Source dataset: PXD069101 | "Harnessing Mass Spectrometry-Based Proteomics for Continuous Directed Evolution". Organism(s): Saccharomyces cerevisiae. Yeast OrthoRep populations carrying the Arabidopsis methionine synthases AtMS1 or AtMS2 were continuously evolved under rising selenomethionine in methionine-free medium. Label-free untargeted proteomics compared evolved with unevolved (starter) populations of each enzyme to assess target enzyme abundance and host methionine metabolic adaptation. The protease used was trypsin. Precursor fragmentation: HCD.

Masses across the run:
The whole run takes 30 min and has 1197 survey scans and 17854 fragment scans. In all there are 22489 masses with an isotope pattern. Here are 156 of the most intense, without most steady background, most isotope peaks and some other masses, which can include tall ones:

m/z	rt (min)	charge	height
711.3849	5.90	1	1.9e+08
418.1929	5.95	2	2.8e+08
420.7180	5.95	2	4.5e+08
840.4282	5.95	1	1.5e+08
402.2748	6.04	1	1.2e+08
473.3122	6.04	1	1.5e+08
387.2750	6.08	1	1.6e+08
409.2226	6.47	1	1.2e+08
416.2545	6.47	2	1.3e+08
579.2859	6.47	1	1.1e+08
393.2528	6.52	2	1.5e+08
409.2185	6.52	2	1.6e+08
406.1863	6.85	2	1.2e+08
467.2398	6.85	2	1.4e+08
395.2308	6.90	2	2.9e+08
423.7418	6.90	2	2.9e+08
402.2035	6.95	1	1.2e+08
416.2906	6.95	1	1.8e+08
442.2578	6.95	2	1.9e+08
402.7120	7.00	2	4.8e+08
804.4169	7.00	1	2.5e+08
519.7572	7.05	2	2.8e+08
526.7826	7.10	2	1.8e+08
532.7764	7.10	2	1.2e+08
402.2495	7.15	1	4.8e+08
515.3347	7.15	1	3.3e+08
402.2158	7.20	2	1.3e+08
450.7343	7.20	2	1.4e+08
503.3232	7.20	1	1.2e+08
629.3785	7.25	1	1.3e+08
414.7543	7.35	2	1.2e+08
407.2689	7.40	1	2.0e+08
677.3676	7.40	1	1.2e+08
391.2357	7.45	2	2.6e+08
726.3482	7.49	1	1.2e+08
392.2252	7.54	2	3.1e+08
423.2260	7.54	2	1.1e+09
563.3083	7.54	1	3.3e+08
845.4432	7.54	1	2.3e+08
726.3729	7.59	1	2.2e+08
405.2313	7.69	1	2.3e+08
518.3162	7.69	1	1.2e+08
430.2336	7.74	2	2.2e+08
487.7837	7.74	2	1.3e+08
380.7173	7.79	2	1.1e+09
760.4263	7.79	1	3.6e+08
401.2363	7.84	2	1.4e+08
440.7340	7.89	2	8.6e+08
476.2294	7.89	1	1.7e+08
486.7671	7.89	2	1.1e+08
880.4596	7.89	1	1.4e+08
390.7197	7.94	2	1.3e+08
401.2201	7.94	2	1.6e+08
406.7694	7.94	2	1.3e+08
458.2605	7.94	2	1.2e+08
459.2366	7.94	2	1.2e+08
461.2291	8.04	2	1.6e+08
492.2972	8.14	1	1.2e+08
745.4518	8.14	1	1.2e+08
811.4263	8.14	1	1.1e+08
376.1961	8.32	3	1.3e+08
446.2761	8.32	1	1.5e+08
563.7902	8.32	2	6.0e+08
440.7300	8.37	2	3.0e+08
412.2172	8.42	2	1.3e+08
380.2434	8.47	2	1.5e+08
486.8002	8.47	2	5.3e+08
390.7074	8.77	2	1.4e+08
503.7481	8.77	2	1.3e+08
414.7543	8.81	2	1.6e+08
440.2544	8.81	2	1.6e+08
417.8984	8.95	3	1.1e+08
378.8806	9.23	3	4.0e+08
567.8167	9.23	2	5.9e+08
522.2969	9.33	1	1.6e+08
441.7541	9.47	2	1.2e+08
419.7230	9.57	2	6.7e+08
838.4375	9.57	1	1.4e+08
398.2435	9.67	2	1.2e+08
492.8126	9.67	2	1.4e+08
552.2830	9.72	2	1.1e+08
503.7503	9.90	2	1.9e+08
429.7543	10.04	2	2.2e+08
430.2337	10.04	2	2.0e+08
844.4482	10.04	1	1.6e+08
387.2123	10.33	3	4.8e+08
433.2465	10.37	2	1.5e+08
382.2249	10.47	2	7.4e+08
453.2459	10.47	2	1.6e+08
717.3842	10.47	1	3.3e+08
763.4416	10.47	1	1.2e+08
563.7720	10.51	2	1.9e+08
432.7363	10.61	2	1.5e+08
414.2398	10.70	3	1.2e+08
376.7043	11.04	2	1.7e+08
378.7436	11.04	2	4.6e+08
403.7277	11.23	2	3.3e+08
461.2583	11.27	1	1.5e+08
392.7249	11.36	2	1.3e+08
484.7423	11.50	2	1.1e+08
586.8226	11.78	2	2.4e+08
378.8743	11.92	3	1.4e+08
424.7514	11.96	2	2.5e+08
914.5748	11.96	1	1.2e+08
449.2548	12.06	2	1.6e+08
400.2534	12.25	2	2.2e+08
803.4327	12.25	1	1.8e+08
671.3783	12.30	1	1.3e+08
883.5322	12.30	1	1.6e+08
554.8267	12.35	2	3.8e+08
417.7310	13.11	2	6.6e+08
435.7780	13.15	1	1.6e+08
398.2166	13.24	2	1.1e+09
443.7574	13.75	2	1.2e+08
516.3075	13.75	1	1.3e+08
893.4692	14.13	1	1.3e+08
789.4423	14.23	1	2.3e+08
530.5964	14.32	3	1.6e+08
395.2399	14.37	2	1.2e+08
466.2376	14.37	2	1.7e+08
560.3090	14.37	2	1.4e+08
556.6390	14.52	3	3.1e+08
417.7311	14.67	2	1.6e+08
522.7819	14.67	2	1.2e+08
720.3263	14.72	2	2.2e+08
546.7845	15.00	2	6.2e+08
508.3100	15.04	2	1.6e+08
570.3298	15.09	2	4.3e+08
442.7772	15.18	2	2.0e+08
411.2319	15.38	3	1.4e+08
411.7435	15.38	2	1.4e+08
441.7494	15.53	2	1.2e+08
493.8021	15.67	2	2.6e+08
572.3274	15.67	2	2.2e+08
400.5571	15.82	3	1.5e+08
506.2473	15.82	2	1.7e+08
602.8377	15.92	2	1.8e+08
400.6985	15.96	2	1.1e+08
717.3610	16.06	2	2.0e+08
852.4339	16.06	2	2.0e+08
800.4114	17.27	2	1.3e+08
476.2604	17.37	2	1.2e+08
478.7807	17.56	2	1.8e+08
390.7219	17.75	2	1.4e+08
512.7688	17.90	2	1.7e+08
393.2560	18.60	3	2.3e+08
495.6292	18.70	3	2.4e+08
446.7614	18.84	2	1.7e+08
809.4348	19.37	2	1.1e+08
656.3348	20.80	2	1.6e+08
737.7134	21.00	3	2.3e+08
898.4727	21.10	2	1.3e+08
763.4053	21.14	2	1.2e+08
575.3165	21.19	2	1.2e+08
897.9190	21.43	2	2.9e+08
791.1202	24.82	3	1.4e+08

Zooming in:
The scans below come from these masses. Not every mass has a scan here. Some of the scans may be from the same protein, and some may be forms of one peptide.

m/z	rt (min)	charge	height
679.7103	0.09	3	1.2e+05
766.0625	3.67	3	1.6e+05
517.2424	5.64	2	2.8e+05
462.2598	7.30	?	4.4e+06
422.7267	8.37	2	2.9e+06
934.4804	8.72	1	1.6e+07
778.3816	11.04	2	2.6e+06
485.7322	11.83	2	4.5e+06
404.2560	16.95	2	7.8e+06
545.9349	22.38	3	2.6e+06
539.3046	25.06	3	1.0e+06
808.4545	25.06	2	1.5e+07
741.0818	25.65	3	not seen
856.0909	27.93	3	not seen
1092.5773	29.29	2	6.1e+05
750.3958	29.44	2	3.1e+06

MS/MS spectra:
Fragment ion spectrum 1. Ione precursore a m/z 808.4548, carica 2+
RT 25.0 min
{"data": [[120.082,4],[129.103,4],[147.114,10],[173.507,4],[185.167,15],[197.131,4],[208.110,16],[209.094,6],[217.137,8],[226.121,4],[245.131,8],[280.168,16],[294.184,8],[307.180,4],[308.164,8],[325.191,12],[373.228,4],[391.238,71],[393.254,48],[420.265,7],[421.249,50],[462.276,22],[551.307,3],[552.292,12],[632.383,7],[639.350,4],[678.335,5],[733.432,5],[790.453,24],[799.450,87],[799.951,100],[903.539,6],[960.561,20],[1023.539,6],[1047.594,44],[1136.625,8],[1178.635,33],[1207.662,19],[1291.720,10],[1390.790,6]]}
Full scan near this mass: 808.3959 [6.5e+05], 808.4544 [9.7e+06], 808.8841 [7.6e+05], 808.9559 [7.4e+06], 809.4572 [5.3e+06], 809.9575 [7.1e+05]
Ranked matches:
1. QPVIMSGLGTGLAPFK (firm)
Source protein: Sulfite reductase [NADPH] flavoprotein component (MET10, P39692)
Peak identities:
- 147.114: y_1 +K
- 294.184: y_2 +F
- 391.238: y_3 +P
- 462.276: y_4 +A
- 632.383: y_6 +GL
- 733.432: y_7 +T
- 790.453: y_8 +G
- 903.539: y_9 +L
- 960.561: y_10 +G
- 1047.594: y_11 +S
- 1178.635: y_12 +M
- 1291.720: y_13 +I
- 1390.790: y_14 +V
- 226.121: b_2 +QP
- 325.191: b_3 +V
- 129.103: y_1-H2O
- 373.228: y_3-H2O
- 208.110: b_2-H2O
- 209.094: b_2-NH3
- 307.180: b_3-H2O
- 308.164: b_3-NH3
- 420.265: b_4-H2O
- 421.249: b_4-NH3
- 551.307: b_5-H2O
- 552.292: b_5-NH3
- 1023.539: b_11-H2O
- 1136.625: b_12-H2O
- 1207.662: b_13-H2O
- 799.450: p-H2O++
- 197.131: internal PV
- 217.137: internal PF-CO
- 245.131: internal PF
- 120.082: immonium F
- 799.951: p-H2O++ isotope

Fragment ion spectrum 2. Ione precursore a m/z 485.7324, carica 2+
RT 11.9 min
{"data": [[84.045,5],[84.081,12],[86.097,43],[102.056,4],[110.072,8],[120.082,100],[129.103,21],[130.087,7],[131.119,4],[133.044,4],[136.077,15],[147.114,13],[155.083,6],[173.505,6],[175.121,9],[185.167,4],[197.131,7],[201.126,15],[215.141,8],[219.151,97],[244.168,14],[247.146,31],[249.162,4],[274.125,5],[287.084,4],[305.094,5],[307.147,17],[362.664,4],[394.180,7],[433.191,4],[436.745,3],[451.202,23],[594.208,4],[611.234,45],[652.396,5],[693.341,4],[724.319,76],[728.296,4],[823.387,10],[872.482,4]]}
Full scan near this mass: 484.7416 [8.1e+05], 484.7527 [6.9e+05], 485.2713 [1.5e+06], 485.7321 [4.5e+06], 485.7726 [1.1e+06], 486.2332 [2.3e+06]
Ranked matches:
1. FVLC[+57.0215]GSC[+57.0215]K (firm)
Source protein: Eukaryotic translation initiation factor 5 (TIF5, P38431)
Peak identities:
- 147.114: y_1 +K
- 307.147: y_2 +C[+57.0215]
- 394.180: y_3 +S
- 451.202: y_4 +G
- 611.234: y_5 +C[+57.0215]
- 724.319: y_6 +L
- 362.664: y_6++
- 823.387: y_7 +V
- 247.146: b_2 +FV
- 129.103: y_1-H2O
- 130.087: y_1-NH3
- 433.191: y_4-H2O
- 594.208: y_5-NH3
- 219.151: a_2
- 274.125: internal LC[+57.0215]
- 287.084: internal C[+57.0215]GS-H2O
- 305.094: internal C[+57.0215]GS
- 84.081: immonium K-NH3
- 86.097: immonium L/I
- 120.082: immonium F
- 133.044: immonium C(cam)

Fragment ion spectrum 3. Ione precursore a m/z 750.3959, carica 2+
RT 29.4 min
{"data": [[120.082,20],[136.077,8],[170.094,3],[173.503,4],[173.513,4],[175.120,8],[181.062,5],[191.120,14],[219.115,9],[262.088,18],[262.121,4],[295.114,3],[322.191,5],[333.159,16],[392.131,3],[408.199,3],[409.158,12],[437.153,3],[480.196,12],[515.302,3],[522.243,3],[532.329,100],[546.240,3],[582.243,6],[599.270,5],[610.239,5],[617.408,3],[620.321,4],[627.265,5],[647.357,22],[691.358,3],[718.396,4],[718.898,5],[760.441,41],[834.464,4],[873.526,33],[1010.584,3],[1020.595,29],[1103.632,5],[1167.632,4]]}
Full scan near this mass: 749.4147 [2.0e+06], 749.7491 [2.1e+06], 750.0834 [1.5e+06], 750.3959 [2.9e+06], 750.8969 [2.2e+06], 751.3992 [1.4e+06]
Ranked matches:
1. AFNM[+15.9949]FILDPIFR (firm)
Source protein: Elongation factor 2 (EFT1, P32324)
Peak identities:
- 175.120: y_1 +R
- 322.191: y_2 +F
- 532.329: y_4 +PI
- 647.357: y_5 +D
- 760.441: y_6 +L
- 873.526: y_7 +I
- 1020.595: y_8 +F
- 1167.632: y_9 +M[+15.9949]
- 219.115: b_2 +AF
- 333.159: b_3 +N
- 480.196: b_4 +M[+15.9949]
- 627.265: b_5 +F
- 515.302: y_4-NH3
- 1103.632: y_9-CH4SO
- 610.239: b_5-NH3
- 191.120: a_2
- 599.270: a_5
- 718.396: p-CH4SO++
- 262.088: internal NM[+15.9949]
- 262.121: internal FN
- 295.114: internal M[+15.9949]F
- 408.199: internal M[+15.9949]FI
- 409.158: internal FNM[+15.9949]
- 522.243: internal NM[+15.9949]FI
- 120.082: immonium F
- 718.898: p-CH4SO++ isotope

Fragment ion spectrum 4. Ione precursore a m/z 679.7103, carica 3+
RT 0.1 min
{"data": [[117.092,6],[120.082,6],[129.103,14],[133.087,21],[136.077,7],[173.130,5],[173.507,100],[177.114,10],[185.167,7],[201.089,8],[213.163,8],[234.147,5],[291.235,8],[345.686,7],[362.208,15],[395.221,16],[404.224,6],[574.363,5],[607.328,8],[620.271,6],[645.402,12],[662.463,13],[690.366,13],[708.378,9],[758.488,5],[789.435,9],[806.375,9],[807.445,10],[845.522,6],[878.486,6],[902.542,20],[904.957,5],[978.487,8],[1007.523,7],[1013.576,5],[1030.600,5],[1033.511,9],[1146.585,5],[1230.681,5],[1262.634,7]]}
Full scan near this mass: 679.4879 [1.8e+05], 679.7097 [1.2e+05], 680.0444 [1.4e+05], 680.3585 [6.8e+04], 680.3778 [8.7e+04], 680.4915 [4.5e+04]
Ranked matches:
1. HLDVAATVAEQGSIALVSQK (firm)
Source protein: Sulfite reductase [NADPH] flavoprotein component (MET10, P39692)
Peak identities:
- 362.208: y_3 +SQK
- 574.363: y_5 +LV
- 645.402: y_6 +A
- 758.488: y_7 +I
- 845.522: y_8 +S
- 902.542: y_9 +G
- 1030.600: y_10 +Q
- 1230.681: y_12 +AE
- 607.328: b_6
- 708.378: b_7 +T
- 807.445: b_8 +V
- 404.224: b_8++
- 878.486: b_9 +A
- 1007.523: b_10 +E
- 129.103: y_1-H2O
- 1013.576: y_10-NH3
- 690.366: b_7-H2O
- 345.686: b_7-H2O++
- 789.435: b_8-H2O
- 395.221: b_8-H2O++

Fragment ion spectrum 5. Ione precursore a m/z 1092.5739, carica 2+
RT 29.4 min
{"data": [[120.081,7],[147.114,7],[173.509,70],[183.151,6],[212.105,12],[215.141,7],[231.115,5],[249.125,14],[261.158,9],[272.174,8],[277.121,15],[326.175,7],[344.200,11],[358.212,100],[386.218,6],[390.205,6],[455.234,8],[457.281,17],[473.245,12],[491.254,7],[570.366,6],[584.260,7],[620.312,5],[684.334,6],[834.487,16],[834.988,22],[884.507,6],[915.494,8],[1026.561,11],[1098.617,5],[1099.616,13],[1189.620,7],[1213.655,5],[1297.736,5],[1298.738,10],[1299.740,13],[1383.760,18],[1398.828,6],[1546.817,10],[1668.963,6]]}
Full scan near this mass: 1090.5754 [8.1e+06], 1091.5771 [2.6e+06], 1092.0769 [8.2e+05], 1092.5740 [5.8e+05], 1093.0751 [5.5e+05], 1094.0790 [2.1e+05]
Ranked matches:
1. EFLTFYGLNESDVVLVPNK (firm)
Source protein: Sulfite reductase [NADPH] flavoprotein component (MET10, P39692)
Peak identities:
- 147.114: y_1 +K
- 261.158: y_2 +N
- 358.212: y_3 +P
- 457.281: y_4 +V
- 570.366: y_5 +L
- 1099.616: y_10
- 1213.655: y_11 +N
- 1383.760: y_13 +GL
- 1546.817: y_14 +Y
- 277.121: b_2 +EF
- 390.205: b_3 +L
- 491.254: b_4 +T
- 473.245: b_4-H2O
- 620.312: b_5-H2O
- 249.125: a_2
- 212.105: internal PN
- 215.141: internal LT
- 120.081: immonium F

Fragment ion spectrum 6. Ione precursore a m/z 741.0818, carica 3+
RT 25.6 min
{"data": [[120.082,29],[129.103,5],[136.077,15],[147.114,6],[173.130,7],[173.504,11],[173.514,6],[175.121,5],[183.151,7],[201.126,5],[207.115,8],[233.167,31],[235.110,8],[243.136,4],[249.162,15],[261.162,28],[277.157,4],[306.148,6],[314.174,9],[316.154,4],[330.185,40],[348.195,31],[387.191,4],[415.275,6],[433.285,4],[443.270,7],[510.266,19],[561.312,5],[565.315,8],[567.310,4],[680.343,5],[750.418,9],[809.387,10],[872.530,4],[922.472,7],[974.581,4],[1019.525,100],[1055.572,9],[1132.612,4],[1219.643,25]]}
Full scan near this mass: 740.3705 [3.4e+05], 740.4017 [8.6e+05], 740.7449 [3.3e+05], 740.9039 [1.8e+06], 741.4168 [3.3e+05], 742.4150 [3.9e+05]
Ranked matches:
1. YISDLAVGSELVVSVKPSVMK (tentative)
Source protein: Sulfite reductase [NADPH] flavoprotein component (MET10, P39692), if the peptide is right
Peak identities:
- 147.114: y_1 +K
- 561.312: y_5
- 974.581: y_9
- 277.157: b_2 +YI
- 129.103: y_1-H2O
- 249.162: a_2
- 136.077: immonium Y

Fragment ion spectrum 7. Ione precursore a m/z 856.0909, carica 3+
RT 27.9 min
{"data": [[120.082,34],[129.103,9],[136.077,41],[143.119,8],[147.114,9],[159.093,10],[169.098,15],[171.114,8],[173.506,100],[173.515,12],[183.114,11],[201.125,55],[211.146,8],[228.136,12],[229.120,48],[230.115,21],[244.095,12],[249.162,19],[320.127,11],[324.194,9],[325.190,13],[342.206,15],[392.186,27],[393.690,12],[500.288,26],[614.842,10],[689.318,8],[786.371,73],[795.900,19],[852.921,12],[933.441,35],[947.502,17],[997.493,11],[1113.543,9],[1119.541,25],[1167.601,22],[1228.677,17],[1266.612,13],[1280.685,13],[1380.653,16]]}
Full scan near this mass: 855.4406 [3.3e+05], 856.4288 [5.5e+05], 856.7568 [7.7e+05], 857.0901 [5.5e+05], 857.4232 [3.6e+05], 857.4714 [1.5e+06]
Ranked matches:
1. EVLYDLENPINFSVFPGHQGGPH (good)
Source protein: Serine hydroxymethyltransferase, cytosolic (SHM2, P37291)
Peak identities:
- 689.318: y_7
- 786.371: y_8 +P
- 393.690: y_8++
- 933.441: y_9 +F
- 1119.541: y_11 +SV
- 1266.612: y_12 +F
- 1380.653: y_13 +N
- 795.900: y_15++ +PI
- 852.921: y_16++ +N
- 229.120: b_2 +EV
- 342.206: b_3 +L
- 324.194: b_3-H2O
- 201.125: a_2
- 211.146: internal PI
- 228.136: internal IN
- 244.095: internal EN
- 325.190: internal NPI
- 392.186: internal LYD
- 120.082: immonium F
- 136.077: immonium Y

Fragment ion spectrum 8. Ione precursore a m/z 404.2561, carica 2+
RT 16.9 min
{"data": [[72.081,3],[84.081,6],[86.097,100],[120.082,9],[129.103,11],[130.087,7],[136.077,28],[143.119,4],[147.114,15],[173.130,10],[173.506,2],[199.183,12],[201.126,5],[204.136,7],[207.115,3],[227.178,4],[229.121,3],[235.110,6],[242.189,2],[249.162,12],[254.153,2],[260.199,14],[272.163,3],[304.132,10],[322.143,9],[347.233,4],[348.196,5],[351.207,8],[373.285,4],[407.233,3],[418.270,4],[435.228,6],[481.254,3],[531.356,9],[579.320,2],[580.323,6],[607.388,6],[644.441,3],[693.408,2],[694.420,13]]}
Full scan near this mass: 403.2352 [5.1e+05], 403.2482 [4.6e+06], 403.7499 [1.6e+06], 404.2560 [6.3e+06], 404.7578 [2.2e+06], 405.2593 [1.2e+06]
Ranked matches:
1. LSSFILK (tentative)
2. LSSFLIK (tentative)
These differ only by I and L, which have the same mass.
Source protein: Eukaryotic translation initiation factor 5 (TIF5, P38431) (or a close relative)
Peak identities, assuming the first:
- 147.114: y_1 +K
- 260.199: y_2 +L
- 373.285: y_3 +I
- 607.388: y_5 +SF
- 694.420: y_6 +S
- 201.126: b_2 +LS
- 435.228: b_4 +SF
- 129.103: y_1-H2O
- 130.087: y_1-NH3
- 242.189: y_2-H2O
- 173.130: a_2
- 407.233: a_4
- 199.183: internal IL-CO
- 207.115: internal SF-CO
- 227.178: internal IL
- 235.110: internal SF
- 304.132: internal SSF-H2O
- 322.143: internal SSF
- 348.196: internal SFI
- 84.081: immonium K-NH3
- 86.097: immonium L/I
- 120.082: immonium F

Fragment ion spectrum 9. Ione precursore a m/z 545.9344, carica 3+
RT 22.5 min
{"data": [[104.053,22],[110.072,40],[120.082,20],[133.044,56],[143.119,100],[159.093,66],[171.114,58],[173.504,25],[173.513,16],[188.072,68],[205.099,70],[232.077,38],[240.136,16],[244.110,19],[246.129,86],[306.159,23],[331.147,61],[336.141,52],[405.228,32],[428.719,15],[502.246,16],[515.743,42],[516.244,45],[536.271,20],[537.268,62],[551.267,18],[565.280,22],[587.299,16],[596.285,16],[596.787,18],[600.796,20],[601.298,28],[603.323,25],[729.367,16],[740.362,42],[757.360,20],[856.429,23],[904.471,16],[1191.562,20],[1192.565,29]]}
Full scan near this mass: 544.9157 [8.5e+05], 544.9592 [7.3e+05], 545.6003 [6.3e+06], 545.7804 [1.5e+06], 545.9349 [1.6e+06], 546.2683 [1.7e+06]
Ranked matches: not identified

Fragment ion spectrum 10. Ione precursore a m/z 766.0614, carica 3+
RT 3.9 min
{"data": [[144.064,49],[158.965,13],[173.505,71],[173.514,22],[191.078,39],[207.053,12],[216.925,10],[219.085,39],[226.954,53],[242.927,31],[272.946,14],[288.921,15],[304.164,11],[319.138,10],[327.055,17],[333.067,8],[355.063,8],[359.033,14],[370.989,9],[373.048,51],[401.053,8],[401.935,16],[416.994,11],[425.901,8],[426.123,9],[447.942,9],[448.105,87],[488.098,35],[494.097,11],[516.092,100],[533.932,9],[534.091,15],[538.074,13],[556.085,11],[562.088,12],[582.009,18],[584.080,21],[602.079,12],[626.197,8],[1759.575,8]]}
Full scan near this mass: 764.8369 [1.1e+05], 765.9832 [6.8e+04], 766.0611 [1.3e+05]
Ranked matches: no peptide assigned

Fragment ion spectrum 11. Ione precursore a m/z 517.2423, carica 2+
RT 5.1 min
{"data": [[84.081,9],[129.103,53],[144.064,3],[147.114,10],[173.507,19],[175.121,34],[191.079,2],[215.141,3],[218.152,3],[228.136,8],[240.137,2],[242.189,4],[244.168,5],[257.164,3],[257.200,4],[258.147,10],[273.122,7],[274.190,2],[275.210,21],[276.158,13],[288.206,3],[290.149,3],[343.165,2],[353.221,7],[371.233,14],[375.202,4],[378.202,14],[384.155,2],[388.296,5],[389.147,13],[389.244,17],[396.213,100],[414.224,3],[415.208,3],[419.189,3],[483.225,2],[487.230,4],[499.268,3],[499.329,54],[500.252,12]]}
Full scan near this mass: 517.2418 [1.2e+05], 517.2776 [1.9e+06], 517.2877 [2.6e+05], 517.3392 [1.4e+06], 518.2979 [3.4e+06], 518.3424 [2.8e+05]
Ranked matches: none found

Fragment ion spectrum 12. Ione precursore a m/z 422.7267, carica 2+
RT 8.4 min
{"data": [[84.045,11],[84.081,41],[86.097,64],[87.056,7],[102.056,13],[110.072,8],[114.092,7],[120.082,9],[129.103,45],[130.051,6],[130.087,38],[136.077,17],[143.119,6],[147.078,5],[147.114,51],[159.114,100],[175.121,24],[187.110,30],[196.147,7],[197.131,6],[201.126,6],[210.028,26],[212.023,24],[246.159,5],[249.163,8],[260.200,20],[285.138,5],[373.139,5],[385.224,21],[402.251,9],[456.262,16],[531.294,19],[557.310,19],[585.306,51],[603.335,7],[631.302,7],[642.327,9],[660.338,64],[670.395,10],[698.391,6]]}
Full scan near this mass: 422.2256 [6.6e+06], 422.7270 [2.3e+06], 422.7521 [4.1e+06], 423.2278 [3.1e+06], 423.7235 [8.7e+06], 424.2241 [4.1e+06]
Ranked matches: no confident match

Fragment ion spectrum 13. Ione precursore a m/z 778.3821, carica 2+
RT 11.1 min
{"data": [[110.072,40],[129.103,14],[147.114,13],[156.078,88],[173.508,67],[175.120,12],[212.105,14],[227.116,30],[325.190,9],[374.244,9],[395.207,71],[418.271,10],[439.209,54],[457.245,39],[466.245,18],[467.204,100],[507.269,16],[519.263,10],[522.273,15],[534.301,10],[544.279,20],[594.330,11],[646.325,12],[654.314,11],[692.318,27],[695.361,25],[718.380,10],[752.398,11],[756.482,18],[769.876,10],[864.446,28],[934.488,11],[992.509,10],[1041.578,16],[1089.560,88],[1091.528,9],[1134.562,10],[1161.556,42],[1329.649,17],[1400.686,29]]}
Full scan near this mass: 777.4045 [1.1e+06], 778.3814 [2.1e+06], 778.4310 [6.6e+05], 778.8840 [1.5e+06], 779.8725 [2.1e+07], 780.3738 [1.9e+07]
Ranked matches:
1. ANSGHPGAPLGMAPAAH (firm)
Source protein: Transketolase 1 (TKL1, P23254)
Peak identities:
- 156.078: y_1 +H
- 227.116: y_2 +A
- 395.207: y_4 +PA
- 466.245: y_5 +A
- 654.314: y_7 +GM
- 864.446: y_9 +PL
- 992.509: y_11 +GA
- 1089.560: y_12 +P
- 467.204: b_5
- 692.318: b_8 +PGA
- 1161.556: b_13
- 1329.649: b_15 +PA
- 1400.686: b_16 +A
- 439.209: a_5
- 769.876: p-NH3++
- 110.072: immonium H

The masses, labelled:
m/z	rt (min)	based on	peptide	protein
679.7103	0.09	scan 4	HLDVAATVAEQGSIALVSQK	MET10
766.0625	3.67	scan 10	unknown	-
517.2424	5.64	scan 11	unknown	-
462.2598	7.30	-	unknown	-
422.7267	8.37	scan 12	unknown	-
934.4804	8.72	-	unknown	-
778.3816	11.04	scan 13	ANSGHPGAPLGMAPAAH	TKL1
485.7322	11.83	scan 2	FVLC[+57.0215]GSC[+57.0215]K	TIF5
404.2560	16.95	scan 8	LSSFILK (I or L uncertain)	TIF5 (or a close relative)
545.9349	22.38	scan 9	unknown	-
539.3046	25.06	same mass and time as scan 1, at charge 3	QPVIMSGLGTGLAPFK	MET10
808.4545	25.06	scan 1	QPVIMSGLGTGLAPFK	MET10
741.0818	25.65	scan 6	YISDLAVGSELVVSVKPSVMK (uncertain)	MET10, if the peptide is right
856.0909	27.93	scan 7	EVLYDLENPINFSVFPGHQGGPH	SHM2
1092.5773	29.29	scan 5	EFLTFYGLNESDVVLVPNK	MET10
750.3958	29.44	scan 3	AFNM[+15.9949]FILDPIFR	EFT1

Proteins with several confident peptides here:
- Scans 1, 4 and 5: 3 peptides of Sulfite reductase [NADPH] flavoprotein component (MET10, P39692). These scans cover residues 450-469, 703-721 and 883-898 of its 1035 residues. Scan 6 may belong here too.
- Scans 2 and 8: 2 peptides of Eukaryotic translation initiation factor 5 (TIF5, P38431). These scans cover residues 96-103 and 136-142 of its 405 residues. 1 of the peptides could also come from a close relative.